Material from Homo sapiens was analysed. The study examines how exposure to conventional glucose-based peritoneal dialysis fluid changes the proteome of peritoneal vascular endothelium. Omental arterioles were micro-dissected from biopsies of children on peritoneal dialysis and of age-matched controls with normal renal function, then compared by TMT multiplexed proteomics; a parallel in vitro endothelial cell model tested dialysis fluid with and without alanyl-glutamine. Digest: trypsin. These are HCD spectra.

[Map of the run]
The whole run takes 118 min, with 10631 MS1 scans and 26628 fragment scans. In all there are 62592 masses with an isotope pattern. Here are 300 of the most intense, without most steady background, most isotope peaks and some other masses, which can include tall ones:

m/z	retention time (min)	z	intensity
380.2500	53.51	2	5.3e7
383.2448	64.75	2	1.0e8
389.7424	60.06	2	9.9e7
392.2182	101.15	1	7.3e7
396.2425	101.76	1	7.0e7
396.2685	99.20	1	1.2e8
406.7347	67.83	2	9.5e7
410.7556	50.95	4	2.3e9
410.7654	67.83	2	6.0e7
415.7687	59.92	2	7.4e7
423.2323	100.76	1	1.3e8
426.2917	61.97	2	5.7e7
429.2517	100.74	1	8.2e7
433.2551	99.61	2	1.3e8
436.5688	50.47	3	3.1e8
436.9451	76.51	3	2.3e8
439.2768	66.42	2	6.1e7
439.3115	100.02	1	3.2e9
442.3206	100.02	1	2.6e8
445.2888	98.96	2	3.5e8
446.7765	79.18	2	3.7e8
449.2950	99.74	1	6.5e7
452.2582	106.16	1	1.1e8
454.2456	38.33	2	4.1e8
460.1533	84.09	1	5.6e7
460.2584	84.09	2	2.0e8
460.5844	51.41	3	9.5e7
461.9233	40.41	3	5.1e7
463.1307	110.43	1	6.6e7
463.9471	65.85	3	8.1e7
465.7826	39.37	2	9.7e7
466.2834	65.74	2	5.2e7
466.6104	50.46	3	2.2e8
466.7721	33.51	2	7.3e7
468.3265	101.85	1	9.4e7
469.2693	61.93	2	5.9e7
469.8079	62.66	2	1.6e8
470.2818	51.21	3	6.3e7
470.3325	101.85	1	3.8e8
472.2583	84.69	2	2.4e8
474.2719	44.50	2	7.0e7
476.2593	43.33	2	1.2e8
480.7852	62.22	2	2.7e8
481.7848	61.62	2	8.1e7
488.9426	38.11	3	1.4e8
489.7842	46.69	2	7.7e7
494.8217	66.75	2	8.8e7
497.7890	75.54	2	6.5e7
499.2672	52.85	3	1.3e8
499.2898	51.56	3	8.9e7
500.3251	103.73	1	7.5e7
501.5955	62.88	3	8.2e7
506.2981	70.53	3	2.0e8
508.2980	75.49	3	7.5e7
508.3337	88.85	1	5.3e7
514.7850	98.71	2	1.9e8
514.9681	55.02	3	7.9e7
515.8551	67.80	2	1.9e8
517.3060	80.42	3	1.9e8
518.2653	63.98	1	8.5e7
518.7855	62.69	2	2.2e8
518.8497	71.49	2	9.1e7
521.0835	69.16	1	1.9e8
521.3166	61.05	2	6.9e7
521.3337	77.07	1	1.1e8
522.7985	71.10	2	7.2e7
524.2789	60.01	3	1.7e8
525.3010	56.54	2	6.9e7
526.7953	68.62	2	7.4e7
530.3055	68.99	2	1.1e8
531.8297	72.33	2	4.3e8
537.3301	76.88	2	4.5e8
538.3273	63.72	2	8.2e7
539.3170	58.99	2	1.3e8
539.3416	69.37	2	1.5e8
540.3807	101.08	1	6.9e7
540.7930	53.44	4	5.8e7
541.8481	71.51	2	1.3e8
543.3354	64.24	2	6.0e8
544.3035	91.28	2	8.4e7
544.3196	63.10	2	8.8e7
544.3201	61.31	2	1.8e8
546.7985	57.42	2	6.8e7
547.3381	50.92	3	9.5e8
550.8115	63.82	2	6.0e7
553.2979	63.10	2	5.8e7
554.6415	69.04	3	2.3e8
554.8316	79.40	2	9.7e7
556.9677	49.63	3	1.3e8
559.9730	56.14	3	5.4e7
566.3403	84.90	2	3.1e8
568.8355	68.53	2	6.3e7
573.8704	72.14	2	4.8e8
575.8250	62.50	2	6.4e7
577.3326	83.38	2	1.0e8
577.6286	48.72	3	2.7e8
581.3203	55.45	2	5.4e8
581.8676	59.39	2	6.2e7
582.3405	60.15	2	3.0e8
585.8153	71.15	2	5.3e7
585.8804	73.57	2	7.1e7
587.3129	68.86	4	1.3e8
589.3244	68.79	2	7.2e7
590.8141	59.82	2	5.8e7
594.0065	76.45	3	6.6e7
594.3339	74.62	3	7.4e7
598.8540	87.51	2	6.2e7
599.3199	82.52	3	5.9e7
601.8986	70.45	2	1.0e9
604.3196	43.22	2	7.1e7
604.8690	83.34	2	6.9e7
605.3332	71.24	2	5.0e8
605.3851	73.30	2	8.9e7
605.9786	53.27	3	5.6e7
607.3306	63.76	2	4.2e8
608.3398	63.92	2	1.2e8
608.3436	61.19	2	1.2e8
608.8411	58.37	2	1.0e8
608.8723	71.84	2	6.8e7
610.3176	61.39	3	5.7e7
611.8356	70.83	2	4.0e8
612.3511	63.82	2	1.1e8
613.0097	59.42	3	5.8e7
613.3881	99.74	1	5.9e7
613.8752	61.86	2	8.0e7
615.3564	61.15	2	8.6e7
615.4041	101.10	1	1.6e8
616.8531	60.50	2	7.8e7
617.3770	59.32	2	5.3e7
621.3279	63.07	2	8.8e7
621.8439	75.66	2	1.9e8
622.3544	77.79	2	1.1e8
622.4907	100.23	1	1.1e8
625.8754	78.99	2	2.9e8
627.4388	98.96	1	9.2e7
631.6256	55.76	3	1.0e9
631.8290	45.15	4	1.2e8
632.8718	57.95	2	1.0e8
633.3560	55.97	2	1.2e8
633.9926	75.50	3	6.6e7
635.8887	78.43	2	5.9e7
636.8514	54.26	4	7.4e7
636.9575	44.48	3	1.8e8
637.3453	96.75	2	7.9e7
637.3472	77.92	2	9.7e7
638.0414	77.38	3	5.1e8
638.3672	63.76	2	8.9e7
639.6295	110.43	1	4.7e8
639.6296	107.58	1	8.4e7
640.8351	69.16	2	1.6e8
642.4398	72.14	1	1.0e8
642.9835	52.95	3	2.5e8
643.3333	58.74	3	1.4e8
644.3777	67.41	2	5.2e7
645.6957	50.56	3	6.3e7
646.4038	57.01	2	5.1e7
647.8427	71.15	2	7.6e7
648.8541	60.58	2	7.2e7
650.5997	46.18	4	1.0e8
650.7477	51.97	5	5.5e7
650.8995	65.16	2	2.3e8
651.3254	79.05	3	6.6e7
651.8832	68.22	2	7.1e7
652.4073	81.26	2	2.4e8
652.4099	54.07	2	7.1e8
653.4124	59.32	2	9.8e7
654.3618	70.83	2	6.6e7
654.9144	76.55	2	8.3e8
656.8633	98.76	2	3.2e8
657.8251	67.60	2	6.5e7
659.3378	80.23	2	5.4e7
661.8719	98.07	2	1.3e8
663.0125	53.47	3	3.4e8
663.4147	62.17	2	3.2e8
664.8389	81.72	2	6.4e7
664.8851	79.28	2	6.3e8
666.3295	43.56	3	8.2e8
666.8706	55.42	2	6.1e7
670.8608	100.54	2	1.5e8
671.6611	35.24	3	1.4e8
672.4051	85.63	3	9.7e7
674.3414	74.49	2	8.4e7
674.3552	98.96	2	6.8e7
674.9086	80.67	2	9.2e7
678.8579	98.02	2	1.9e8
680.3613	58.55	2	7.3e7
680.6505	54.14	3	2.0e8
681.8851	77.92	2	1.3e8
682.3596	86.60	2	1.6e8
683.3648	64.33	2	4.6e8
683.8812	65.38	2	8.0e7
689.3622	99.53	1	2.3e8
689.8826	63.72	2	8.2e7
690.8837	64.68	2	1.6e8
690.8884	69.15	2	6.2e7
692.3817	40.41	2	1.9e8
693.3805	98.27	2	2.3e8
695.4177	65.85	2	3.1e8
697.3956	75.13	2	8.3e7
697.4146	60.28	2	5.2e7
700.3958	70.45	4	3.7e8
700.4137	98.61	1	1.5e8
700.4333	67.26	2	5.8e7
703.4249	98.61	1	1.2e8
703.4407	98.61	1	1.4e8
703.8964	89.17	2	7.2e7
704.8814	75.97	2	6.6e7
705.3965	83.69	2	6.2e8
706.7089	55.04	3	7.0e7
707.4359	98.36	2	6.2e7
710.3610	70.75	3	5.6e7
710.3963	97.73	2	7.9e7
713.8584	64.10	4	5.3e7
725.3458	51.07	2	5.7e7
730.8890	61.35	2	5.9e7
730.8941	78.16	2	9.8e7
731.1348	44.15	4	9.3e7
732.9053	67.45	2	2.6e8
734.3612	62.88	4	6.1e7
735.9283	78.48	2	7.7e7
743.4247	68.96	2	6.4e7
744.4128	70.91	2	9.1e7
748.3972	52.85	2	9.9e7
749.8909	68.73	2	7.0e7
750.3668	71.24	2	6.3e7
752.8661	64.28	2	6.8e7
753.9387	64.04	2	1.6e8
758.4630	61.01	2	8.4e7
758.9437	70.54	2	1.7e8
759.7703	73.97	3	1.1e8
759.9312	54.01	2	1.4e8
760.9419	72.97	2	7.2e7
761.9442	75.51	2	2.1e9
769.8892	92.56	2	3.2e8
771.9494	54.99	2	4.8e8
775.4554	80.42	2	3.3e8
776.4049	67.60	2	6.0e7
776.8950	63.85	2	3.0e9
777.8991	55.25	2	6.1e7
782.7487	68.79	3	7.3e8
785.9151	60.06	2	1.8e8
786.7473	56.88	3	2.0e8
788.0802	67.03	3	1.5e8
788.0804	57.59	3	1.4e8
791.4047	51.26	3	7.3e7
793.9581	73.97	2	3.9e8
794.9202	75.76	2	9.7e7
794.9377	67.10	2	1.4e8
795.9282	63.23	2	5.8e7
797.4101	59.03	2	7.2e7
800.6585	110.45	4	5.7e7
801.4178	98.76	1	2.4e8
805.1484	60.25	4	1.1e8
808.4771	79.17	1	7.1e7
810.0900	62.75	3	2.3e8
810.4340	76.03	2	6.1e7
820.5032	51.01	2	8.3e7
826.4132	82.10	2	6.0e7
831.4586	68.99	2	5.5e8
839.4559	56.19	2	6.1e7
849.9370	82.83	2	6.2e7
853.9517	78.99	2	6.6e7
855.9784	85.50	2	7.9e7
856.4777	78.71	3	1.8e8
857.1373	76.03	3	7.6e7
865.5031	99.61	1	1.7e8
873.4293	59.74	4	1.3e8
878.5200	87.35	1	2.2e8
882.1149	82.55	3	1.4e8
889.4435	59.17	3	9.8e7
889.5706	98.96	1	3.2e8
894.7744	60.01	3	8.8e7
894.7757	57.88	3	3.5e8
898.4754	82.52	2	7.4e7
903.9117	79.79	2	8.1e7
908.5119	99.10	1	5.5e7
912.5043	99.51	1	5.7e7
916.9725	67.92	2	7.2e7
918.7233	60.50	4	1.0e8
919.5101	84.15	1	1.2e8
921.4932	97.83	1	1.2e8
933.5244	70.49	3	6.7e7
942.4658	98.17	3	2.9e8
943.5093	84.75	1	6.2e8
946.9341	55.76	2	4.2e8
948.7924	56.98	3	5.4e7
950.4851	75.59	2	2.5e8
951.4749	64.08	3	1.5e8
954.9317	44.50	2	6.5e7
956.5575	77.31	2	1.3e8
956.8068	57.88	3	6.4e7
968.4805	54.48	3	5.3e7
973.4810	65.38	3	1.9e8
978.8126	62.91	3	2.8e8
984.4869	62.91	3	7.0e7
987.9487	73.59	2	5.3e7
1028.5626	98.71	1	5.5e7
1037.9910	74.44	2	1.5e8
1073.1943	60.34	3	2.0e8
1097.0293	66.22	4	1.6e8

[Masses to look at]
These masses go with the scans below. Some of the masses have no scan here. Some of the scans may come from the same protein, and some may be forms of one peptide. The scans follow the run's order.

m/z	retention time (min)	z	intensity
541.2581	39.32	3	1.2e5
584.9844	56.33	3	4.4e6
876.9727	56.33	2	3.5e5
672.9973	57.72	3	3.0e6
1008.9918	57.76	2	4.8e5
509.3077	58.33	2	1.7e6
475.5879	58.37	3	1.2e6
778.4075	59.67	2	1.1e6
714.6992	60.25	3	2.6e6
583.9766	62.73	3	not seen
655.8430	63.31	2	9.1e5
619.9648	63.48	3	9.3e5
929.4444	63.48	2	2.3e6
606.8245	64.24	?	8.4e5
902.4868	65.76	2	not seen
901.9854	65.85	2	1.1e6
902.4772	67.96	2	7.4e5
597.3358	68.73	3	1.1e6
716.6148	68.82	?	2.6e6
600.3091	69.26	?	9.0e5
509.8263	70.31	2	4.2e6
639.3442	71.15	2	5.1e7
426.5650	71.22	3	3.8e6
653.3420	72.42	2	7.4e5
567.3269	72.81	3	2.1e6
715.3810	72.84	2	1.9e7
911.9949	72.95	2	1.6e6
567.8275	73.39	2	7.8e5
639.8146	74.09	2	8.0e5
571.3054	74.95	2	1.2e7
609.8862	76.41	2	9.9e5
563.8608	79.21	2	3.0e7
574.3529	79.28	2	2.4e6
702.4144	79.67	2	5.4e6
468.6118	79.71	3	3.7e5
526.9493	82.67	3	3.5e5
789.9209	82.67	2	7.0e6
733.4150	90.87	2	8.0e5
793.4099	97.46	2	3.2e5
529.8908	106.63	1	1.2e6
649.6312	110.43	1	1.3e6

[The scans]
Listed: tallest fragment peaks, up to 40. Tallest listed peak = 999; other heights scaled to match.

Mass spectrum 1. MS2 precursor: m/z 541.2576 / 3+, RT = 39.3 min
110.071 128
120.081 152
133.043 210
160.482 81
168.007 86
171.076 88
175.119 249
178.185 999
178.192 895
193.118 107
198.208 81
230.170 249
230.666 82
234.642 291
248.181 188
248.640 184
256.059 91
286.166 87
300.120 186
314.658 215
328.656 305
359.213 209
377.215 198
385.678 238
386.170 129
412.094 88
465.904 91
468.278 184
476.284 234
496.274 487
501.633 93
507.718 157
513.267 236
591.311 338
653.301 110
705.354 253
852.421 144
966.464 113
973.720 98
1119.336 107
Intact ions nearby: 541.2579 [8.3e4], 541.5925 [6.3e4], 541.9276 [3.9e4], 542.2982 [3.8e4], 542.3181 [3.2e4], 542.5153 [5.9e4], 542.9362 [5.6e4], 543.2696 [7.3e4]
Peaks accounted for: {"110.071": "imm H", "120.081": "imm F", "133.043": "imm C(cam)", "175.119": "y1+", "230.170": "intact tag", "248.640": "b2++", "328.656": "b3++", "359.213": "b1+", "377.215": "y3+", "385.678": "b4++", "468.278": "a2+", "476.284": "y4+", "496.274": "b2+", "507.718": "b6-NH3++", "591.311": "y5+", "705.354": "y6+", "852.421": "y7+", "966.464": "y8+"}
Sequence: (tmt)-EHC(cam)NFNDVTTR
Posterior probability: 99%
Source protein: CD59 glycoprotein (CD59, P13987)

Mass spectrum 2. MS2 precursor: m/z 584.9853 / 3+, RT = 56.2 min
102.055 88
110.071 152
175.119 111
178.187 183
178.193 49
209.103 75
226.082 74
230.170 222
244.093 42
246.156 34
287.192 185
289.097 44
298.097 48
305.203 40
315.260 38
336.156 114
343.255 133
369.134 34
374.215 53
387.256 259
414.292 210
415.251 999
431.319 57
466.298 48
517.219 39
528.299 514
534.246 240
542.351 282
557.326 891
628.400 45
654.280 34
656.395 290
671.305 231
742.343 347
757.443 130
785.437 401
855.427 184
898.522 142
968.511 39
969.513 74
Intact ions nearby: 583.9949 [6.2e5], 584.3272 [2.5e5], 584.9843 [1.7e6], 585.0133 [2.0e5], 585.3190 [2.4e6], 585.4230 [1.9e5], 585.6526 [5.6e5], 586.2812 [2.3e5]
Peaks accounted for: {"102.055": "imm E", "110.071": "imm H", "175.119": "y1+", "209.103": "int. AH", "226.082": "int. NE-H2O", "230.170": "intact tag", "244.093": "int. NE", "246.156": "y2+", "289.097": "int. C(cam)Q", "298.097": "int. HC(cam)", "315.260": "a1+", "336.156": "y5++", "343.255": "b1+", "369.134": "int. AHC(cam)", "374.215": "y3+", "414.292": "b2+", "517.219": "y4-NH3+", "534.246": "y4+", "542.351": "b3+", "628.400": "a4+", "654.280": "y5-NH3+", "656.395": "b4+", "671.305": "y5+", "742.343": "y6+", "757.443": "a5+", "785.437": "b5+", "855.427": "y7+", "898.522": "b6+", "968.511": "y8+"}
Sequence: (tmt)-LAQNELIAHC(cam)QAR
Posterior probability: 99%
Source protein: Aldo-keto reductase family 1 member A1 (AKR1A1, P14550)

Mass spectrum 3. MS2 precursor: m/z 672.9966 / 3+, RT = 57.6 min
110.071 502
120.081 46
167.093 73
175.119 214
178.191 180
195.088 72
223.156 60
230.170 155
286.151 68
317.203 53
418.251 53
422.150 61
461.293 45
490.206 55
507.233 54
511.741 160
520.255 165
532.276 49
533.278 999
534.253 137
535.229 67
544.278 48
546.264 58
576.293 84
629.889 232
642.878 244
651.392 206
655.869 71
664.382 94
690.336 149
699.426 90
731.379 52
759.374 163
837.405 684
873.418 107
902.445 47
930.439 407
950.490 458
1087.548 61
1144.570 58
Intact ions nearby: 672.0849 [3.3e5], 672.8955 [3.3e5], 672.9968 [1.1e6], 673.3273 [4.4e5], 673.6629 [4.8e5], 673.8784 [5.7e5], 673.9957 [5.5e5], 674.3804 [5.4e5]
Peaks accounted for: {"110.071": "imm H", "120.081": "imm F", "167.093": "int. GH-CO", "175.119": "y1+", "195.088": "int. GH", "230.170": "intact tag", "286.151": "y2-NH3+", "317.203": "b1+", "418.251": "b2+", "422.150": "int. FNC(cam)", "533.278": "b3+", "534.253": "b8++", "535.229": "int. PENGH", "544.278": "y8++", "576.293": "y4+", "690.336": "y5+", "731.379": "a5+", "759.374": "b5+", "837.405": "y6+", "873.418": "b6+", "902.445": "a7+", "930.439": "b7+", "950.490": "y7+", "1087.548": "y8+", "1144.570": "y9+"}
Sequence: (tmt)-STDPENGHIFNC(cam)IQR
Posterior probability: 99%
Source protein: Glutathione S-transferase 3, mitochondrial (MGST3, O14880)

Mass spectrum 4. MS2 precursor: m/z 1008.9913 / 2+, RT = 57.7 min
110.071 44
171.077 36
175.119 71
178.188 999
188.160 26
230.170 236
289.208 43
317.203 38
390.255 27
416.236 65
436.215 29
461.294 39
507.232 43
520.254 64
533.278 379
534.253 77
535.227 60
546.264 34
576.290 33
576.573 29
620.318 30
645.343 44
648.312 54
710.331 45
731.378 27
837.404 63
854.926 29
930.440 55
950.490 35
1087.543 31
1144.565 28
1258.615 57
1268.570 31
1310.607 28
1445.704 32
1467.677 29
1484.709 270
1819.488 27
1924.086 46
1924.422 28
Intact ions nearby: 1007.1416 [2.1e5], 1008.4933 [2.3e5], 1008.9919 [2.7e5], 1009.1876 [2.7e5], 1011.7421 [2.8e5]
The same neutral mass as scan 3, in a different charge state and at about the same time. Shared peaks include scan 3's b7+, b8++, y1+, y4+, y6+, y7+, y8+ and y9+.
Peaks accounted for: {"110.071": "imm H", "175.119": "y1+", "230.170": "intact tag", "289.208": "a1+", "317.203": "b1+", "390.255": "a2+", "533.278": "b3+", "534.253": "b8++", "535.227": "int. PENGH", "576.290": "y4+", "648.312": "int. PENGHI", "837.404": "y6+", "930.440": "b7+", "950.490": "y7+", "1087.543": "y8+", "1144.565": "y9+", "1258.615": "y10+", "1467.677": "y12-NH3+", "1484.709": "y12+"}
Sequence: (tmt)-STDPENGHIFNC(cam)IQR
Posterior probability: 99%
Source protein: Glutathione S-transferase 3, mitochondrial (MGST3, O14880)

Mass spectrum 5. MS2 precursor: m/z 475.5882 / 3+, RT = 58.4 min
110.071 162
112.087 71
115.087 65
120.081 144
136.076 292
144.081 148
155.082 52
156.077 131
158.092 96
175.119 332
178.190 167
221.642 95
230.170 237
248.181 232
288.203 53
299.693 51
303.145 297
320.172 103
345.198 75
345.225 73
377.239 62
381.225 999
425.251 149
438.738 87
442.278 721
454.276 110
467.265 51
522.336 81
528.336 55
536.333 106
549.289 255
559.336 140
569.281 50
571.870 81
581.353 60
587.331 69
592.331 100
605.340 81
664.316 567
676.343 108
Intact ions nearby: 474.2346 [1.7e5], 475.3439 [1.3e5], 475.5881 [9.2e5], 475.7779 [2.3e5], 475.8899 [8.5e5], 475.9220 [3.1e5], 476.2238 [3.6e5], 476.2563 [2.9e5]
Peaks accounted for: {"112.087": "imm R-NH3", "120.081": "imm F", "136.076": "imm Y", "155.082": "int. PG", "158.092": "y1-NH3+", "175.119": "y1+", "221.642": "y4++", "230.170": "intact tag", "288.203": "y2+", "299.693": "y5++", "320.172": "int. YR", "345.225": "y3+", "377.239": "b1+", "381.225": "y6++", "425.251": "y4-NH3+", "438.738": "y7++", "442.278": "y4+", "549.289": "b3+", "569.281": "b8++", "581.353": "y5-NH3+", "664.316": "b4+"}
Sequence: (tmt)-FGDDYRPGLR
Posterior probability: 99%
Source protein: Heparan sulfate 2-O-sulfotransferase 1 (HS2ST1, Q7LGA3)

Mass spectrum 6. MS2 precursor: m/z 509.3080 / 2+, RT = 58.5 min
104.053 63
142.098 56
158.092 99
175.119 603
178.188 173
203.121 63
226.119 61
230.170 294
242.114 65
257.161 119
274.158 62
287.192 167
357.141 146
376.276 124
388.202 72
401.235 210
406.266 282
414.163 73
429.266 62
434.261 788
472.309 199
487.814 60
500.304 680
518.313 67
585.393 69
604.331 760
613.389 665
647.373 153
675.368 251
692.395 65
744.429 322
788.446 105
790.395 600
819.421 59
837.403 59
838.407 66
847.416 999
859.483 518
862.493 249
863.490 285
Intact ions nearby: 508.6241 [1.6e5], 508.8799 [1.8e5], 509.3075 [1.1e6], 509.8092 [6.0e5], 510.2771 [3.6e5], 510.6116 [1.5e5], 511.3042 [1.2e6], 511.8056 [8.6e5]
Peaks accounted for: {"104.053": "imm M", "158.092": "y1-NH3+", "175.119": "y1+", "230.170": "intact tag", "257.161": "y2-NH3+", "287.192": "b1+", "388.202": "y3-NH3+", "401.235": "b2+", "472.309": "a3+", "500.304": "b3+", "518.313": "y4+", "585.393": "a4+", "613.389": "b4+", "744.429": "b5+"}
Sequence: (tmt)-GNVIMVR
Posterior probability: 99%
Source protein: Ankyrin-1 (ANK1, P16157)

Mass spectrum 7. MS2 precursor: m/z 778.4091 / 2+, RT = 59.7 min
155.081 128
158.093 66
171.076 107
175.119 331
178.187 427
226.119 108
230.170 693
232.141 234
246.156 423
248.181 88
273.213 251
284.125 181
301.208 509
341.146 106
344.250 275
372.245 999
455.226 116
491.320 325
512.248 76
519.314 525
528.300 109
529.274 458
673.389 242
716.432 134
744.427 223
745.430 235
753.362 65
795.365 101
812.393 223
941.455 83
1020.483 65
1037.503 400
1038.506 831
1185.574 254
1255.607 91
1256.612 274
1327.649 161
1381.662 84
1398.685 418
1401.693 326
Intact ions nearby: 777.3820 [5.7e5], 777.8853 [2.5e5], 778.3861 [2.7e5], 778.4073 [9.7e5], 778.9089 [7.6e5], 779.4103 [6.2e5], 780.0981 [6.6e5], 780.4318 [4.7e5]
Peaks accounted for: {"155.081": "int. PG", "158.093": "y1-NH3+", "175.119": "y1+", "226.119": "int. PGA", "230.170": "intact tag", "246.156": "y2+", "273.213": "a1+", "284.125": "int. PGE", "301.208": "b1+", "341.146": "int. PGEG", "344.250": "a2+", "372.245": "b2+", "455.226": "y4-NH3+", "491.320": "a3+", "512.248": "y5-NH3+", "519.314": "b3+", "529.274": "y5+", "673.389": "b5+", "716.432": "a6+", "744.427": "b6+", "795.365": "y8-NH3+", "812.393": "y8+", "1020.483": "y11-NH3+", "1037.503": "y11+", "1255.607": "y13+"}
Sequence: (tmt)-AAFPGAPGEGPEAR
Posterior probability: 99%
Source protein: Microtubule-associated protein tau (MAPT, P10636)

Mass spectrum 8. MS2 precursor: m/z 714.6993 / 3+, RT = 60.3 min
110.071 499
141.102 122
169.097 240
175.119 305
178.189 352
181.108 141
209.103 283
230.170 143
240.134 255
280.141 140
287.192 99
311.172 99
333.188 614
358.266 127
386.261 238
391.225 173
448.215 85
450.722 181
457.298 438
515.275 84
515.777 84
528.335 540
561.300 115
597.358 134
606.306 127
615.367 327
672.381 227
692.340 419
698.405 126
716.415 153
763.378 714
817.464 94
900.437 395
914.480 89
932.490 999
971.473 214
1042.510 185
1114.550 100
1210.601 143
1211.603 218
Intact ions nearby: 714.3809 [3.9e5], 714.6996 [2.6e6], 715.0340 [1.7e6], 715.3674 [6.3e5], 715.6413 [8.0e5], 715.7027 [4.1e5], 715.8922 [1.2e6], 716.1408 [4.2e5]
Peaks accounted for: {"110.071": "imm H", "141.102": "int. PA-CO", "169.097": "int. PA", "175.119": "y1+", "181.108": "int. AH-CO", "209.103": "int. AH", "230.170": "intact tag", "240.134": "int. PAA", "280.141": "int. AAH", "287.192": "b1+", "311.172": "int. PAAA", "333.188": "y3+", "358.266": "a2+", "386.261": "b2+", "448.215": "y4+", "450.722": "y8++", "457.298": "b3+", "528.335": "b4+", "561.300": "y5+", "597.358": "b5-H2O+", "615.367": "b5+", "692.340": "y6+", "698.405": "b6-H2O+", "716.415": "b6+", "763.378": "y7+", "817.464": "b7+", "900.437": "y8+", "914.480": "b8-H2O+", "932.490": "b8+", "971.473": "y9+", "1042.510": "y10+", "1210.601": "y12+"}
Sequence: (tmt)-GVAASTTDPAAAHAMLDSAR
Posterior probability: 99%
Source protein: Talin-2 (TLN2, Q9Y4G6)

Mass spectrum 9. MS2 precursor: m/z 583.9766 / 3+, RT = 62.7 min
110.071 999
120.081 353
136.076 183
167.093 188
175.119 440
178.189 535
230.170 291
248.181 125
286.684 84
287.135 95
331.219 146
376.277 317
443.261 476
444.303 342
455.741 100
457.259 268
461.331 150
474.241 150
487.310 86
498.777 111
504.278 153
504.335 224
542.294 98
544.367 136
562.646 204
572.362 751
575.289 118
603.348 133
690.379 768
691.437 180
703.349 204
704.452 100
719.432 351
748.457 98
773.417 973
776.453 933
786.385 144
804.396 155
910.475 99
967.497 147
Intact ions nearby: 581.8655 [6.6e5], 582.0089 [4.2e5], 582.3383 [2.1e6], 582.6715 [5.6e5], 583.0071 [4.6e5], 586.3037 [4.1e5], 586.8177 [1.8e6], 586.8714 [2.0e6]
Peaks accounted for: {"110.071": "imm H", "120.081": "imm F", "175.119": "y1+", "230.170": "intact tag", "287.135": "y2-NH3+", "331.219": "b1+", "444.303": "b2+", "457.259": "b6++", "504.278": "y4+", "544.367": "a3+", "562.646": "precursor-CH4SO+++", "572.362": "b3+", "603.348": "y5+", "690.379": "y6+", "691.437": "a4+", "719.432": "b4+", "748.457": "a5+", "773.417": "y7-CH4SO+", "776.453": "b5+", "910.475": "y8-CH4SO+", "967.497": "y9-CH4SO+"}
Sequence: (tmt)-TLQFGHM(ox)SVTVER
Posterior probability: 99%
Source protein: Laminin subunit alpha-5 (LAMA5, O15230)

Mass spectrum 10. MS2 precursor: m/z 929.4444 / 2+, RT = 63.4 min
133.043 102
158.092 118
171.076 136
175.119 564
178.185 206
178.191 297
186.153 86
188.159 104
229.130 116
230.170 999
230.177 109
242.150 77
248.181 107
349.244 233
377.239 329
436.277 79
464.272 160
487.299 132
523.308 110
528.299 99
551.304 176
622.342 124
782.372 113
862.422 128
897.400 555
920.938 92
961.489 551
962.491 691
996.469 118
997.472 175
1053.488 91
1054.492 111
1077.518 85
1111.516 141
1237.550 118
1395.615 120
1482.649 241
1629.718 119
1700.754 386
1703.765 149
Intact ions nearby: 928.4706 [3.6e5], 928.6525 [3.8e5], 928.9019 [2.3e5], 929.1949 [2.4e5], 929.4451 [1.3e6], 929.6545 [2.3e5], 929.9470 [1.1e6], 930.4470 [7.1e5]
Peaks accounted for: {"133.043": "imm C(cam)", "158.092": "y1-NH3+", "175.119": "y1+", "229.130": "y2-NH3+", "230.170": "intact tag", "242.150": "int. GAL", "349.244": "a1+", "377.239": "b1+", "436.277": "a2+", "464.272": "b2+", "487.299": "y5+", "523.308": "a3+", "551.304": "b3+", "622.342": "b4+", "782.372": "b5+", "862.422": "y9+", "897.400": "b6+", "920.938": "precursor-NH3++", "961.489": "y10+", "996.469": "b7+", "1053.488": "b8+", "1054.492": "b8+ iso1"}
Sequence: (tmt)-FSSAC(cam)DVGGC(cam)TGALAR
Posterior probability: 99%
Source protein: Probable bifunctional dTTP/UTP pyrophosphatase/methyltransferase protein (ASMTL, O95671)

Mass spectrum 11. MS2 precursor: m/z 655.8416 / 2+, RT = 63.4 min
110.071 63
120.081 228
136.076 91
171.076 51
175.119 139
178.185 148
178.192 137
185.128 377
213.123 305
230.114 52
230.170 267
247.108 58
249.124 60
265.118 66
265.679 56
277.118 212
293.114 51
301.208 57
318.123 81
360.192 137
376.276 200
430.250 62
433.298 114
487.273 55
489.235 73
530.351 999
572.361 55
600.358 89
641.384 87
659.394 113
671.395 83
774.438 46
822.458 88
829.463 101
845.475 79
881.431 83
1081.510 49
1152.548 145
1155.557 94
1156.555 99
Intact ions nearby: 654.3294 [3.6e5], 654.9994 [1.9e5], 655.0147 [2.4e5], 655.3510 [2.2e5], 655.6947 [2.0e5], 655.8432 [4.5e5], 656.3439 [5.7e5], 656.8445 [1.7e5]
Peaks accounted for: {"120.081": "imm F", "175.119": "y1+", "230.170": "intact tag", "301.208": "b1+", "318.123": "y2-NH3+", "430.250": "b2+", "487.273": "b3+", "572.361": "a4+", "600.358": "b4+", "671.395": "b5+", "829.463": "b7+", "881.431": "y8+"}
Sequence: (tmt)-AEGLATGFC(cam)R
Posterior probability: 99%
Source protein: Elongator complex protein 6 (ELP6, Q0PNE2)

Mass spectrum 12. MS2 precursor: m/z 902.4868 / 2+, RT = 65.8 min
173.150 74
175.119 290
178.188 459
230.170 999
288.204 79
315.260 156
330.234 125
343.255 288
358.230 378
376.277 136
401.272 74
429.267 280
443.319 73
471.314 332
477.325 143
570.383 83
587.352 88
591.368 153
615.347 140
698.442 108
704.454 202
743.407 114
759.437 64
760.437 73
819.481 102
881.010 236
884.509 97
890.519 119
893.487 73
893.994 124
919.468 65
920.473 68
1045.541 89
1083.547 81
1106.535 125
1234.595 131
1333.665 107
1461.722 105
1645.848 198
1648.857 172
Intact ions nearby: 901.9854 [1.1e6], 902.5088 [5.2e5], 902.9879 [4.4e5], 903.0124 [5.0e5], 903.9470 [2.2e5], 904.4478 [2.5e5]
Peaks accounted for: {"175.119": "y1+", "230.170": "intact tag", "288.204": "y2+", "315.260": "a1+", "343.255": "b1+", "443.319": "a2+", "471.314": "b2+", "570.383": "b3+", "698.442": "b4+", "759.437": "y7+", "760.437": "y7+ iso1", "884.509": "b6+", "919.468": "y8+", "920.473": "y8+ iso1"}
Sequence: (tmt)-LQVQGEC(cam)PTSSVIR at M+1
Posterior probability: 99%
Source protein: Mitochondrial brown fat uncoupling protein 1 (UCP1, P25874)

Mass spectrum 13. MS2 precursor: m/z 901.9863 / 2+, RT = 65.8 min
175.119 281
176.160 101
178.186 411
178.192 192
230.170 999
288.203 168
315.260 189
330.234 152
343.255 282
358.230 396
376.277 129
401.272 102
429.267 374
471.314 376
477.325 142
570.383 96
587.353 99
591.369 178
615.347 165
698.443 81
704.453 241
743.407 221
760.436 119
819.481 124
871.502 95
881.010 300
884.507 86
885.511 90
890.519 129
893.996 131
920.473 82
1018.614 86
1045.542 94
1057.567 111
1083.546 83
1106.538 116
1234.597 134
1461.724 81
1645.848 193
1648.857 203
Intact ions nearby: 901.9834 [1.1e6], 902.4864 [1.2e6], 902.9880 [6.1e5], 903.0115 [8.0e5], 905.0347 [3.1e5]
Peaks accounted for: {"175.119": "y1+", "230.170": "intact tag", "288.203": "y2+", "315.260": "a1+", "343.255": "b1+", "471.314": "b2+", "570.383": "b3+", "698.443": "b4+", "884.507": "b6+", "885.511": "b6+ iso1"}
Sequence: (tmt)-LQVQGEC(cam)PTSSVIR
Posterior probability: 99%
Source protein: Mitochondrial brown fat uncoupling protein 1 (UCP1, P25874)

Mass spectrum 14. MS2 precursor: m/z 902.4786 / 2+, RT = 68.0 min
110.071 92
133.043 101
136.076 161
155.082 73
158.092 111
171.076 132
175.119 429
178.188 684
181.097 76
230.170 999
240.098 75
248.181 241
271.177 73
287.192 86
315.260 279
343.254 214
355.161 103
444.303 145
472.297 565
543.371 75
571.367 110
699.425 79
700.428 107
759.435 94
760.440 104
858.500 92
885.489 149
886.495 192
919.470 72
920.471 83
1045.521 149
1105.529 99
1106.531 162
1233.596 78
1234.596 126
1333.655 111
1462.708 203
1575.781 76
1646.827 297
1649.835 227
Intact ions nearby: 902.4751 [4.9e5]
Against scan 13, this peptide measures about 0.98 Da heavier. Recurring here: scan 13's b1+ and y1+. Moved by the same mass: that scan's b2+ to 472.297, b3+ to 571.367, b4+ to 699.425, b6+ to 885.489.
Peaks accounted for: {"133.043": "imm C(cam)", "158.092": "y1-NH3+", "175.119": "y1+", "230.170": "intact tag", "271.177": "y2-NH3+", "315.260": "a1+", "343.254": "b1+", "444.303": "a2+", "472.297": "b2+", "543.371": "a3+", "571.367": "b3+", "699.425": "b4+", "759.435": "y7+", "885.489": "b6+", "919.470": "y8+", "920.471": "y8+ iso1", "1045.521": "b7+", "1105.529": "y10+", "1233.596": "y11+"}
Sequence: (tmt)-LQ(deam)VQGEC(cam)PTSSVIR
Posterior probability: 99%
Source protein: Mitochondrial brown fat uncoupling protein 1 (UCP1, P25874)

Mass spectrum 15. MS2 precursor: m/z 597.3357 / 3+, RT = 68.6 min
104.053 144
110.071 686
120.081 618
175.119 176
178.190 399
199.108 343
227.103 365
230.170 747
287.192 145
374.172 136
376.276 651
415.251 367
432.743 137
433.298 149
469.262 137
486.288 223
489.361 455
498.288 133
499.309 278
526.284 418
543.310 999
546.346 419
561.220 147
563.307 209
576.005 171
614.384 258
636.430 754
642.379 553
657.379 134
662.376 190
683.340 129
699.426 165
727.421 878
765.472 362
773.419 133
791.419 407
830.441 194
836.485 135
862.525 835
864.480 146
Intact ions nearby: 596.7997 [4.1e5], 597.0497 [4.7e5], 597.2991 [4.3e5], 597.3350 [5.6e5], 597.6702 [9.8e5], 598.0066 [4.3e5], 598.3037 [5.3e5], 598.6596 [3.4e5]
Peaks accounted for: {"104.053": "imm M", "110.071": "imm H", "120.081": "imm F", "230.170": "intact tag", "374.172": "int. PEF", "376.276": "y1+", "489.361": "y2+", "499.309": "b3-CH4SO+", "563.307": "b3+", "576.005": "precursor-CH4SO+++", "636.430": "y3+", "662.376": "b4+", "727.421": "b5-CH4SO+", "765.472": "y4+", "791.419": "b5+", "862.525": "y5+", "864.480": "b6-CH4SO+"}
Sequence: (tmt)-SM(ox)VVEHPEFLK(tmt)
Posterior probability: 99%
Source protein: Gelsolin (GSN, P06396)

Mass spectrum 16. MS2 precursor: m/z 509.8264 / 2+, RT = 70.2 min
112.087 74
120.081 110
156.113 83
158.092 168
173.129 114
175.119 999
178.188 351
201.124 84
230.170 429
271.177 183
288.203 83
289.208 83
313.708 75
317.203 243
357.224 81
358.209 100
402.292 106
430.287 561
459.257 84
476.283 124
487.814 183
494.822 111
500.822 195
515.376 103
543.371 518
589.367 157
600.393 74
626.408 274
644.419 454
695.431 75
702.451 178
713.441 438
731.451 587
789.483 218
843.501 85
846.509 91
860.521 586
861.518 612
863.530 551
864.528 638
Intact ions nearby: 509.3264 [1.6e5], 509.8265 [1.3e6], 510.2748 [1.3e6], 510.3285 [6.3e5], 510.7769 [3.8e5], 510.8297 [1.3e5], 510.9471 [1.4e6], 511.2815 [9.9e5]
Peaks accounted for: {"112.087": "imm R-NH3", "158.092": "y1-NH3+", "173.129": "int. SI-CO", "175.119": "y1+", "201.124": "int. SI", "230.170": "intact tag", "271.177": "y2-NH3+", "288.203": "y2+", "289.208": "a1+", "317.203": "b1+", "357.224": "y3-H2O+", "358.209": "y3-NH3+", "402.292": "a2+", "430.287": "b2+", "459.257": "y4-NH3+", "476.283": "y4+", "500.822": "precursor-H2O++", "515.376": "a3+", "543.371": "b3+", "589.367": "y5+", "626.408": "b4-H2O+", "644.419": "b4+", "702.451": "y6+", "713.441": "b5-H2O+", "731.451": "b5+"}
Sequence: (tmt)-SLITSIR
Posterior probability: 95%
Source protein: Talin-2 (TLN2, Q9Y4G6) (or a close relative)

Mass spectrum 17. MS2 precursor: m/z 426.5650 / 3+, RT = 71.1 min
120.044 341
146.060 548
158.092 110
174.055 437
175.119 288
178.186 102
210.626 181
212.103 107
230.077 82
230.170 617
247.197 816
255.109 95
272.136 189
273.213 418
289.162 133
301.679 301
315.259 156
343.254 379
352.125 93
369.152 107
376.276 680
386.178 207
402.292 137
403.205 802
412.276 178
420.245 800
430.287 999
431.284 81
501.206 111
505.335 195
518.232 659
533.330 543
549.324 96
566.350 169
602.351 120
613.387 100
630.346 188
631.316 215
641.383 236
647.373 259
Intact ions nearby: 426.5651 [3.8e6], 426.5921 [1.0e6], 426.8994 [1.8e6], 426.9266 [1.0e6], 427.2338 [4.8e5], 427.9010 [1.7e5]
Peaks accounted for: {"158.092": "y1-NH3+", "175.119": "y1+", "230.170": "intact tag", "272.136": "y2-NH3+", "289.162": "y2+", "386.178": "y3-NH3+", "403.205": "y3+", "420.245": "b1+", "501.206": "y4-NH3+", "505.335": "a2+", "518.232": "y4+", "533.330": "b2+", "630.346": "b3-NH3+", "631.316": "y5+", "647.373": "b3+"}
Sequence: (tmt)-W(kyn)INLDNNR
Posterior probability: 90%
Source protein: Prolargin (PRELP, P51888)

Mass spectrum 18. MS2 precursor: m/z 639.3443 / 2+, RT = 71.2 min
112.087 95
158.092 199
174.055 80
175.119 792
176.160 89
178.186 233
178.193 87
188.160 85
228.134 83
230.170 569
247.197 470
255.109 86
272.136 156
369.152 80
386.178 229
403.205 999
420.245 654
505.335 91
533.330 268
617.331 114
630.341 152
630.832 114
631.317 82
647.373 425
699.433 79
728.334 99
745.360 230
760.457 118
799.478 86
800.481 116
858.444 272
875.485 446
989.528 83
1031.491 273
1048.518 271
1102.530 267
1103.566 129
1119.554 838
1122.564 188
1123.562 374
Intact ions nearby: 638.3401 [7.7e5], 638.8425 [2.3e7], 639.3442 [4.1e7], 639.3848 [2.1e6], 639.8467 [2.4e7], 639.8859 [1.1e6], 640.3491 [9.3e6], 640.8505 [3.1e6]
Same neutral mass as scan 17, at another charge and at about the same time. Recurring here: scan 17's b1+, b2+, b3+, y1+, y3+ and y5+.
Peaks accounted for: {"112.087": "imm R-NH3", "158.092": "y1-NH3+", "175.119": "y1+", "228.134": "int. IN", "230.170": "intact tag", "272.136": "y2-NH3+", "386.178": "y3-NH3+", "403.205": "y3+", "420.245": "b1+", "505.335": "a2+", "533.330": "b2+", "630.341": "precursor-H2O++", "630.832": "precursor-NH3++", "631.317": "y5+", "647.373": "b3+", "728.334": "y6-NH3+", "745.360": "y6+", "760.457": "b4+", "858.444": "y7+", "875.485": "b5+", "989.528": "b6+", "1103.566": "b7+"}
Sequence: (tmt)-W(kyn)INLDNNR
Posterior probability: 90%
Source protein: Prolargin (PRELP, P51888)

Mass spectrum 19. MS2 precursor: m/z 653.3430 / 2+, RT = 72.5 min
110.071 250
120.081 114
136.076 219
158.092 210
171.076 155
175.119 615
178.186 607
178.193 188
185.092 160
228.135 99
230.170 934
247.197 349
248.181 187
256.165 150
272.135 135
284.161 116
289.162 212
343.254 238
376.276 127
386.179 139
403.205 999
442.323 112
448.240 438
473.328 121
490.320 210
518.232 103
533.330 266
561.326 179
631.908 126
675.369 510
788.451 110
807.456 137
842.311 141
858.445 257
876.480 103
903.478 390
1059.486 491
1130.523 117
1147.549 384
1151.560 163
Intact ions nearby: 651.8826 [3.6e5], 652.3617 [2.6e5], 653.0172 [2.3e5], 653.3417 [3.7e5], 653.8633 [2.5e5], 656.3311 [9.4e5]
Compared with scan 18, this peptide measures about 28.00 Da heavier. Recurring here: scan 18's y1+, y3+ and y7+. Shifted by that mass: scan 18's b1+ to 448.240, b2+ to 561.326, b3+ to 675.369, b4+ to 788.451, b5+ to 903.478.
Peaks accounted for: {"158.092": "y1-NH3+", "175.119": "y1+", "228.135": "int. IN", "230.170": "intact tag", "272.135": "y2-NH3+", "289.162": "y2+", "386.179": "y3-NH3+", "403.205": "y3+", "448.240": "b1+", "518.232": "y4+", "533.330": "a2+", "561.326": "b2+", "675.369": "b3+", "788.451": "b4+", "858.445": "y7+", "903.478": "b5+"}
Sequence: (tmt)-W(diox)INLDNNR
Posterior probability: 90%
Source protein: Prolargin (PRELP, P51888)

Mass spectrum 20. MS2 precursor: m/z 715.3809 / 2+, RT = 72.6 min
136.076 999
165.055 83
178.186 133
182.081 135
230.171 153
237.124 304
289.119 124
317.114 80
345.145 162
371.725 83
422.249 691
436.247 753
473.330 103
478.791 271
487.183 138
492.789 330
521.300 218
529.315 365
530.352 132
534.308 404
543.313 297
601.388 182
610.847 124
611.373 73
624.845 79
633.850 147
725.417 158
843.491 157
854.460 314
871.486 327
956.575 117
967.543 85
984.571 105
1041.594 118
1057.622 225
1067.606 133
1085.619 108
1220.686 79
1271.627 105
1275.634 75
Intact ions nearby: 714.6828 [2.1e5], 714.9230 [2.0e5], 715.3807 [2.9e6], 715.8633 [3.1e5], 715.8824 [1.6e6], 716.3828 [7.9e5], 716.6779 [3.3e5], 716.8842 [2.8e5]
Peaks accounted for: {"136.076": "imm Y", "182.081": "y1+", "230.171": "intact tag", "345.145": "y2+", "371.725": "b4++", "436.247": "b5++", "492.789": "b6++", "534.308": "b7-H2O++", "543.313": "b7++", "611.373": "b3-NH3+", "624.845": "b8++", "725.417": "b4-NH3+", "843.491": "a5+", "854.460": "b5-NH3+", "871.486": "b5+", "956.575": "a6+", "967.543": "b6-NH3+", "984.571": "b6+", "1057.622": "a7+", "1067.606": "b7-H2O+", "1085.619": "b7+"}
Sequence: (tmt)-LRENELTYY
Posterior probability: 99%
Source protein: CD59 glycoprotein (CD59, P13987)

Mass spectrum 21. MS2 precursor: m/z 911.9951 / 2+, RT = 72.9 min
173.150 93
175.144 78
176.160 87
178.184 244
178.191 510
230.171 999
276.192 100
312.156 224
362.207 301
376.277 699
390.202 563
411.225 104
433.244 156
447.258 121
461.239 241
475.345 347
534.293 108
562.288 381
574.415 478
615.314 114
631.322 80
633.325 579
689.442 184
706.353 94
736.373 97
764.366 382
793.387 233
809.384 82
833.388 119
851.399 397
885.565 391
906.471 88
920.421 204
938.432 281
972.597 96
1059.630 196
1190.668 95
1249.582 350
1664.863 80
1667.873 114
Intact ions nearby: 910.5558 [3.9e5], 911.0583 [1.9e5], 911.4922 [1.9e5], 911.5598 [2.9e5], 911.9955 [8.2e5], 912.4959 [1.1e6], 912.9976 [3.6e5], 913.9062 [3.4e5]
Peaks accounted for: {"230.171": "intact tag", "312.156": "int. PVD", "362.207": "a1+", "376.277": "y1+", "390.202": "b1+", "411.225": "int. PVDV", "433.244": "a2+", "461.239": "b2+", "475.345": "y2+", "534.293": "a3+", "562.288": "b3+", "574.415": "y3+", "615.314": "b4-H2O+", "633.325": "b4+", "689.442": "y4+", "736.373": "a5+", "764.366": "b5+", "833.388": "b6-H2O+", "851.399": "b6+", "885.565": "y6+", "920.421": "b7-H2O+", "938.432": "b7+", "972.597": "y7+", "1059.630": "y8+", "1190.668": "y9+", "1249.582": "b10+"}
Sequence: (tmt)-C(cam)ATAMSSPVDVVK(tmt)
Posterior probability: 99%
Source protein: Mitochondrial brown fat uncoupling protein 1 (UCP1, P25874)

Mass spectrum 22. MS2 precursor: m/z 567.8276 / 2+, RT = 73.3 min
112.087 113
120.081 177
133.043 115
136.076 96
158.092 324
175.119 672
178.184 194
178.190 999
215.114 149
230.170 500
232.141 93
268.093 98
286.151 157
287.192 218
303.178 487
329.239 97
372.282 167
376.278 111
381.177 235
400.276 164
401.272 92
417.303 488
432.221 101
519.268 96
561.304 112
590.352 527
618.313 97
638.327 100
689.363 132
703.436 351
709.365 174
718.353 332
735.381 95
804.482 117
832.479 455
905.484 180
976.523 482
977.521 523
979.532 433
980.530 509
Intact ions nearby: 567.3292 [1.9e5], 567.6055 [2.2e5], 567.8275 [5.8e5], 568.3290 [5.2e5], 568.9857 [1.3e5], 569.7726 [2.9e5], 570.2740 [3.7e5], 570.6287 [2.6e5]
Peaks accounted for: {"112.087": "imm R-NH3", "158.092": "y1-NH3+", "175.119": "y1+", "215.114": "y2-NH3+", "230.170": "intact tag", "232.141": "y2+", "286.151": "y3-NH3+", "287.192": "b1+", "303.178": "y3+", "372.282": "a2+", "400.276": "b2+", "432.221": "y4+", "590.352": "b3+", "703.436": "b4+", "718.353": "y6-NH3+", "735.381": "y6+", "804.482": "a5+", "832.479": "b5+"}
Sequence: (tmt)-GIW(kyn)LEAGR
Posterior probability: 90%
Source protein: Talin-2 (TLN2, Q9Y4G6)

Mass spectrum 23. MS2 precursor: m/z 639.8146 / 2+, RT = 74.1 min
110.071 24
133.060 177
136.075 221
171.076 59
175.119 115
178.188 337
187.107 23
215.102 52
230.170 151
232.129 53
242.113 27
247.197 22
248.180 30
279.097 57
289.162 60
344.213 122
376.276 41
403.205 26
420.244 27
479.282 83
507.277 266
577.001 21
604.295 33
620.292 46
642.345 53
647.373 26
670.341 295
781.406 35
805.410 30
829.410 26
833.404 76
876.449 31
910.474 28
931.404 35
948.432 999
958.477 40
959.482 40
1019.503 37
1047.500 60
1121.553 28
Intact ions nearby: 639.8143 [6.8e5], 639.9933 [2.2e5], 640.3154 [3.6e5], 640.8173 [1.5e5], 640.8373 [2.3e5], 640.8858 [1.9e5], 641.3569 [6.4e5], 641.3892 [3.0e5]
Peaks accounted for: {"133.060": "y1+", "136.075": "imm Y", "215.102": "y2-NH3+", "230.170": "intact tag", "232.129": "y2+", "279.097": "int. YD", "344.213": "b1+", "479.282": "a2+", "507.277": "b2+", "642.345": "a3+", "670.341": "b3+", "805.410": "a4+", "833.404": "b4+", "931.404": "b5-NH3+", "948.432": "b5+", "1019.503": "a6+", "1047.500": "b6+"}
Sequence: (tmt)-NYYYDVVN
Posterior probability: 99%
Source protein: Tyrosine-protein kinase SYK (SYK, P43405)

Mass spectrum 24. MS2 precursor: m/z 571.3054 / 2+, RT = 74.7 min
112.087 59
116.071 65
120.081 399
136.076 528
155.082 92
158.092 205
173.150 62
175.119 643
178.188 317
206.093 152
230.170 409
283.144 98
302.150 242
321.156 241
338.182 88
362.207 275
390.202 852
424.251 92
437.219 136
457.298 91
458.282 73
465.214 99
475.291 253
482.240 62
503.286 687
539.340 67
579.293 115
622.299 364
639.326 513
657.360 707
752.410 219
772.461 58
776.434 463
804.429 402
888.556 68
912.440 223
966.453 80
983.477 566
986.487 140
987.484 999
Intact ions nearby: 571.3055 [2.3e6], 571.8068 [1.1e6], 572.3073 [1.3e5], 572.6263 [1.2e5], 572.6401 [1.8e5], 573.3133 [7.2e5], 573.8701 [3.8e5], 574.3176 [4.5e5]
Peaks accounted for: {"112.087": "imm R-NH3", "120.081": "imm F", "136.076": "imm Y", "155.082": "int. PG", "158.092": "y1-NH3+", "175.119": "y1+", "230.170": "intact tag", "302.150": "int. PGF", "321.156": "y2-NH3+", "338.182": "y2+", "362.207": "a1+", "390.202": "b1+", "465.214": "int. PGFY", "475.291": "a2+", "503.286": "b2+", "622.299": "y5-NH3+", "639.326": "y5+", "657.360": "b4+", "752.410": "y6+", "776.434": "a5+", "804.429": "b5+"}
Sequence: (tmt)-C(cam)LPGFYR
Posterior probability: 98%
Source protein: Laminin subunit alpha-5 (LAMA5, O15230) (or a close relative)

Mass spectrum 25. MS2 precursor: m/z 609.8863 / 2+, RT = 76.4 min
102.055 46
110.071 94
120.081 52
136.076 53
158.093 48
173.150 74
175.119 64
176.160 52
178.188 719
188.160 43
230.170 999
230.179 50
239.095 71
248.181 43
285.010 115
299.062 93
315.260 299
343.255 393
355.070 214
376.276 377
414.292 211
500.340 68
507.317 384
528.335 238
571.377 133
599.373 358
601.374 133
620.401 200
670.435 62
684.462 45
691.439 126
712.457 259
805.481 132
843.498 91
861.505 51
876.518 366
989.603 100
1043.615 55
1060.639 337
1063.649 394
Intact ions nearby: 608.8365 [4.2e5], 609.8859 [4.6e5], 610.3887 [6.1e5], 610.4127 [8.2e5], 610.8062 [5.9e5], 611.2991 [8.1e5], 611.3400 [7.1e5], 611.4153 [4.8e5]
Peaks accounted for: {"230.170": "intact tag", "315.260": "a1+", "343.255": "b1+", "376.276": "y1+", "414.292": "b2+", "500.340": "a3+", "507.317": "y2+", "528.335": "b3+", "571.377": "a4+", "599.373": "b4+", "601.374": "precursor-NH3++", "620.401": "y3+", "684.462": "a5+", "691.439": "y4+", "712.457": "b5+", "805.481": "y5+", "843.498": "b6+", "876.518": "y6+"}
Sequence: (tmt)-IANAIMK(tmt)
Posterior probability: 99%
Source protein: Fumarate hydratase, mitochondrial (FH, P07954)

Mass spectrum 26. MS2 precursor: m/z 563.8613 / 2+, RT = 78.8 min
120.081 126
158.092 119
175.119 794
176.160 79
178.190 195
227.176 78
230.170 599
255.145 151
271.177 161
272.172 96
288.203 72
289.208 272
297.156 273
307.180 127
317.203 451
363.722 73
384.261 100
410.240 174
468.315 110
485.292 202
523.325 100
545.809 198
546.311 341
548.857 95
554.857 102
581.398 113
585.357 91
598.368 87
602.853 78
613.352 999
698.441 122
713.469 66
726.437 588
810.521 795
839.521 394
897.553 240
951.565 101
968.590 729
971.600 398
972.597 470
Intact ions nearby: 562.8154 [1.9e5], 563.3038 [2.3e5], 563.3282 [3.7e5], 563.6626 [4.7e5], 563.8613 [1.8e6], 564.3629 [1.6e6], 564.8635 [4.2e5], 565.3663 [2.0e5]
Peaks accounted for: {"158.092": "y1-NH3+", "175.119": "y1+", "227.176": "int. IL", "230.170": "intact tag", "271.177": "y2-NH3+", "288.203": "y2+", "289.208": "a1+", "297.156": "int. PAQ", "317.203": "b1+", "384.261": "y3-NH3+", "410.240": "int. PAQI", "485.292": "b3+", "523.325": "int. PAQIL", "554.857": "precursor-H2O++", "585.357": "a4+", "613.352": "b4+", "698.441": "a5+", "713.469": "y6+", "726.437": "b5+", "810.521": "y7+", "839.521": "b6+"}
Sequence: (tmt)-SPAQILLR
Posterior probability: 85%
Next best: (tmt)-SPAQILIR (10%)
Source protein: Aldo-keto reductase family 1 member A1 (AKR1A1, P14550) (or a close relative)

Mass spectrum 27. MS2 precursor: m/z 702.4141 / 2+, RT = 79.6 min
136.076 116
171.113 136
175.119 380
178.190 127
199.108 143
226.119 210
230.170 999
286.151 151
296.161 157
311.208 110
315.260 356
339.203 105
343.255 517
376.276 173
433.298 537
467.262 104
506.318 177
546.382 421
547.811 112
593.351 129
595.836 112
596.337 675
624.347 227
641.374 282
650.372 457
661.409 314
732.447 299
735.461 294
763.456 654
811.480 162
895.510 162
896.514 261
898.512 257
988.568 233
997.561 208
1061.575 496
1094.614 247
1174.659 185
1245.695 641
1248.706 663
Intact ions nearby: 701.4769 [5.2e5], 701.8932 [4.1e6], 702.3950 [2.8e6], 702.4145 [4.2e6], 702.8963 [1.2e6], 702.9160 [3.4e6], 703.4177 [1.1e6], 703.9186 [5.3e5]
Peaks accounted for: {"136.076": "imm Y", "175.119": "y1+", "226.119": "int. PAG", "230.170": "intact tag", "286.151": "y2-NH3+", "315.260": "a1+", "339.203": "int. GLPA", "343.255": "b1+", "467.262": "int. PAGLQ", "506.318": "b2+", "593.351": "b3+", "624.347": "y6-NH3+", "641.374": "y6+", "650.372": "b4+", "735.461": "a5+", "763.456": "b5+", "811.480": "y8+", "898.512": "y9+", "988.568": "b8+", "1061.575": "y10+"}
Sequence: (tmt)-LYSGLPAGLQR
Posterior probability: 99%
Source protein: Mitochondrial brown fat uncoupling protein 1 (UCP1, P25874)

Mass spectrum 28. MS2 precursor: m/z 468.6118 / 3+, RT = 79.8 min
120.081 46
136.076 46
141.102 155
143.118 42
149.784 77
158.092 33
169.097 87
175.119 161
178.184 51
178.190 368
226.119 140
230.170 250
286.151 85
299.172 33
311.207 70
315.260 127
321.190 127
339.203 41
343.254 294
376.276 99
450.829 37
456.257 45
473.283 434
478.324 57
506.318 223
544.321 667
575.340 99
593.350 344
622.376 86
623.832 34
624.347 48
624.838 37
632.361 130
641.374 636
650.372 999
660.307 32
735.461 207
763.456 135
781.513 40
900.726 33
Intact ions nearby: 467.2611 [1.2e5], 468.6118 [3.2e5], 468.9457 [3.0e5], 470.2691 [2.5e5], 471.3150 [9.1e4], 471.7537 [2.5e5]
The same neutral mass as scan 27, in a different charge state and at about the same time. The peaks in common include that scan's b1+, b2+, b3+, b4+, b5+, y1+ and y6+.
Peaks accounted for: {"136.076": "imm Y", "141.102": "int. PA-CO", "158.092": "y1-NH3+", "169.097": "int. PA", "175.119": "y1+", "226.119": "int. PAG", "230.170": "intact tag", "286.151": "y2-NH3+", "299.172": "int. GLQ", "315.260": "a1+", "321.190": "y6++", "339.203": "int. GLPA", "343.254": "b1+", "456.257": "y4-NH3+", "473.283": "y4+", "478.324": "a2+", "506.318": "b2+", "544.321": "y5+", "575.340": "b3-H2O+", "593.350": "b3+", "622.376": "a4+", "624.347": "y6-NH3+", "632.361": "b4-H2O+", "641.374": "y6+", "650.372": "b4+", "735.461": "a5+", "763.456": "b5+"}
Sequence: (tmt)-LYSGLPAGLQR
Posterior probability: 99%
Source protein: Mitochondrial brown fat uncoupling protein 1 (UCP1, P25874)

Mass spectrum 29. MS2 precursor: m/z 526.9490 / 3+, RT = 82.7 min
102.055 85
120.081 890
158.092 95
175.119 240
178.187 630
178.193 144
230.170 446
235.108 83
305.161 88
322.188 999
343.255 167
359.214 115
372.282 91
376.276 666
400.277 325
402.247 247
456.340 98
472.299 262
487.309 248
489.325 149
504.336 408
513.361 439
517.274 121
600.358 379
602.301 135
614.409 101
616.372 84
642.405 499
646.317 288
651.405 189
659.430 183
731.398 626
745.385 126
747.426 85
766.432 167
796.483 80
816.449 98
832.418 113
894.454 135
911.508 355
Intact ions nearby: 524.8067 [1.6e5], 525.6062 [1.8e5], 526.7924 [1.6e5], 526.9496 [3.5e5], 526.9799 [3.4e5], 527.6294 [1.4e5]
Peaks accounted for: {"102.055": "imm E", "120.081": "imm F", "158.092": "y1-NH3+", "175.119": "y1+", "230.170": "intact tag", "359.214": "b1+", "402.247": "y3+", "472.299": "b2+", "517.274": "y4+", "600.358": "b3+", "602.301": "y10-NH3++", "646.317": "y5+", "745.385": "y6+", "747.426": "b4+", "816.449": "b5-H2O+", "832.418": "y7+"}
Sequence: (tmt)-ELQFSVEDINR
Posterior probability: 99%
Source protein: Ankyrin-1 (ANK1, P16157)

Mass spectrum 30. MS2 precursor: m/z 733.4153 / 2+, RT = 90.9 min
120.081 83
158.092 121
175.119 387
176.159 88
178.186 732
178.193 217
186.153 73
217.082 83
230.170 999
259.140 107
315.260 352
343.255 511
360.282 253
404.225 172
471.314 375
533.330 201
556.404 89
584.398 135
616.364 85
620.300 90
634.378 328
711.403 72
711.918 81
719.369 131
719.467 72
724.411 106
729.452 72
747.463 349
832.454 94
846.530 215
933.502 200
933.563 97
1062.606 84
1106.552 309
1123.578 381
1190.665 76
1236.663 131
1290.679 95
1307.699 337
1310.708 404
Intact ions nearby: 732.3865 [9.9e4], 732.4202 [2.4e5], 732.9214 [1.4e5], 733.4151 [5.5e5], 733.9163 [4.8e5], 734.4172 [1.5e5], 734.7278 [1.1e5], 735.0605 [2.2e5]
Peaks accounted for: {"158.092": "y1-NH3+", "175.119": "y1+", "217.082": "int. SE", "230.170": "intact tag", "259.140": "y2-NH3+", "315.260": "a1+", "343.255": "b1+", "404.225": "y3+", "533.330": "b2+", "616.364": "b3-H2O+", "620.300": "y5+", "634.378": "b3+", "719.369": "y6+", "719.467": "a4+", "724.411": "precursor-H2O++", "729.452": "b4-H2O+", "747.463": "b4+", "832.454": "y7+", "846.530": "b5+", "933.502": "y8+", "933.563": "b6+", "1062.606": "b7+", "1106.552": "y9-NH3+", "1123.578": "y9+", "1190.665": "b8+"}
Sequence: (tmt)-LW(kyn)TLVSEQTR
Posterior probability: 90%
Source protein: Large ribosomal subunit protein uL15 (RPL27A, P46776)

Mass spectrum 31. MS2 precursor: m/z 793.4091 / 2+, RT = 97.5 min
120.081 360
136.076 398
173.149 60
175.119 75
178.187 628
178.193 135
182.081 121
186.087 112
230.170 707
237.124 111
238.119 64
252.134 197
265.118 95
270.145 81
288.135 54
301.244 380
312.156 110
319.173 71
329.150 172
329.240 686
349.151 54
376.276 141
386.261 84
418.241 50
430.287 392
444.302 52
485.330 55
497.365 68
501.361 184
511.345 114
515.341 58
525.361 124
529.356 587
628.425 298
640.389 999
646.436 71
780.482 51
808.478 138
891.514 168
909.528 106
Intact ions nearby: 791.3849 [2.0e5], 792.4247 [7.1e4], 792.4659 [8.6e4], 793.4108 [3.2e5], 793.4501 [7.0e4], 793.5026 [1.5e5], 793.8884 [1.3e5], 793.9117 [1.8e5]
Peaks accounted for: {"120.081": "imm F", "136.076": "imm Y", "182.081": "y1+", "186.087": "int. GQ", "230.170": "intact tag", "237.124": "int. TY-CO", "252.134": "int. PAT-H2O", "265.118": "int. TY", "270.145": "int. PAT", "301.244": "a1+", "312.156": "int. PVD", "329.150": "y2+", "329.240": "b1+", "349.151": "int. YGQ", "497.365": "a3+", "525.361": "b3+", "640.389": "b4+", "780.482": "a6+", "808.478": "b6+", "891.514": "b7-H2O+", "909.528": "b7+"}
Sequence: (tmt)-VPVDPATYGQFY
Posterior probability: 99%
Source protein: Gelsolin (GSN, P06396)

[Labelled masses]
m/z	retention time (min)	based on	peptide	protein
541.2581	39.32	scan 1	(tmt)-EHC(cam)NFNDVTTR	CD59
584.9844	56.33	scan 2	(tmt)-LAQNELIAHC(cam)QAR	AKR1A1
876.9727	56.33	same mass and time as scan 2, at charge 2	(tmt)-LAQNELIAHC(cam)QAR	AKR1A1
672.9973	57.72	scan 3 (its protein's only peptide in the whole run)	(tmt)-STDPENGHIFNC(cam)IQR	MGST3 (rests on one peptide)
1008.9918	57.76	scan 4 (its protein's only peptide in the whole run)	(tmt)-STDPENGHIFNC(cam)IQR	MGST3 (rests on one peptide)
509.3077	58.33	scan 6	(tmt)-GNVIMVR	ANK1
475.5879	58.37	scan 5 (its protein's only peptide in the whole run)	(tmt)-FGDDYRPGLR	HS2ST1 (rests on one peptide)
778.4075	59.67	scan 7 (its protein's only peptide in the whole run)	(tmt)-AAFPGAPGEGPEAR	MAPT (rests on one peptide)
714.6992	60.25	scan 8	(tmt)-GVAASTTDPAAAHAMLDSAR	TLN2
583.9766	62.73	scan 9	(tmt)-TLQFGHM(ox)SVTVER	LAMA5
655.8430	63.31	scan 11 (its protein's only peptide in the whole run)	(tmt)-AEGLATGFC(cam)R	ELP6 (rests on one peptide)
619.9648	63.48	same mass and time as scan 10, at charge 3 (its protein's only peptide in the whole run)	(tmt)-FSSAC(cam)DVGGC(cam)TGALAR	ASMTL (rests on one peptide)
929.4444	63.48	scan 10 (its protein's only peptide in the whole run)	(tmt)-FSSAC(cam)DVGGC(cam)TGALAR	ASMTL (rests on one peptide)
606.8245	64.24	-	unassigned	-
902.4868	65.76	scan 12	(tmt)-LQVQGEC(cam)PTSSVIR at M+1	UCP1
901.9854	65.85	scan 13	(tmt)-LQVQGEC(cam)PTSSVIR	UCP1
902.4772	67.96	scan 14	(tmt)-LQ(deam)VQGEC(cam)PTSSVIR	UCP1
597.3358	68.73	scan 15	(tmt)-SM(ox)VVEHPEFLK(tmt)	GSN
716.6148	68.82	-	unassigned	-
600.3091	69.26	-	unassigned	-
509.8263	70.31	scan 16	(tmt)-SLITSIR	TLN2 (or a close relative)
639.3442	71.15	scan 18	(tmt)-W(kyn)INLDNNR	PRELP
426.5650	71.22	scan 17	(tmt)-W(kyn)INLDNNR	PRELP
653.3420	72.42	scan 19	(tmt)-W(diox)INLDNNR	PRELP
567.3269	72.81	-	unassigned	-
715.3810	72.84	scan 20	(tmt)-LRENELTYY	CD59
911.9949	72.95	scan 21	(tmt)-C(cam)ATAMSSPVDVVK(tmt)	UCP1
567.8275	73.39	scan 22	(tmt)-GIW(kyn)LEAGR	TLN2
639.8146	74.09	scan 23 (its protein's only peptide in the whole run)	(tmt)-NYYYDVVN	SYK (rests on one peptide)
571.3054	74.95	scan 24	(tmt)-C(cam)LPGFYR	LAMA5 (or a close relative)
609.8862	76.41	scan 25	(tmt)-IANAIMK(tmt)	FH
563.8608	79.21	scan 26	(tmt)-SPAQILLR	AKR1A1 (or a close relative)
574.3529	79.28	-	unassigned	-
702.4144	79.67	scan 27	(tmt)-LYSGLPAGLQR	UCP1
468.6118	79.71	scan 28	(tmt)-LYSGLPAGLQR	UCP1
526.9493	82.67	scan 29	(tmt)-ELQFSVEDINR	ANK1
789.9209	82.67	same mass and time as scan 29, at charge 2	(tmt)-ELQFSVEDINR	ANK1
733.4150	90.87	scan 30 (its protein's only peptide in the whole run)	(tmt)-LW(kyn)TLVSEQTR	RPL27A (rests on one peptide)
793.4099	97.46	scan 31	(tmt)-VPVDPATYGQFY	GSN
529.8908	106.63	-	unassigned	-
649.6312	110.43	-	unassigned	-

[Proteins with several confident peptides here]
- Scans 1 and 20: 2 peptides of CD59 glycoprotein (CD59, P13987). These scans cover residues 68-87 of its 128 residues.
- Scans 2 and 26: 2 peptides of Aldo-keto reductase family 1 member A1 (AKR1A1, P14550). These scans cover residues 191-203 and 244-251 of its 325 residues. 1 of the peptides could also come from a close relative.
- Scans 6 and 29: 2 peptides of Ankyrin-1 (ANK1, P16157). These scans cover residues 250-256 and 1424-1434 of its 1881 residues.
- Scans 8, 16 and 22: 3 peptides of Talin-2 (TLN2, Q9Y4G6). These scans cover residues 61-68, 1139-1158 and 1648-1654 of its 2542 residues. 1 of the peptides could also come from a close relative.
- Scans 9 and 24: 2 peptides of Laminin subunit alpha-5 (LAMA5, O15230). These scans cover residues 408-414 and 2836-2848 of its 3695 residues. 1 of the peptides could also come from a close relative.
- Scans 12, 13, 14, 21, 27 and 28: 3 peptides of Mitochondrial brown fat uncoupling protein 1 (UCP1, P25874). These scans cover residues 41-54, 74-84 and 225-237 of its 307 residues.
- Scans 15 and 31: 2 peptides of Gelsolin (GSN, P06396). These scans cover residues 51-61 and 458-469 of its 782 residues.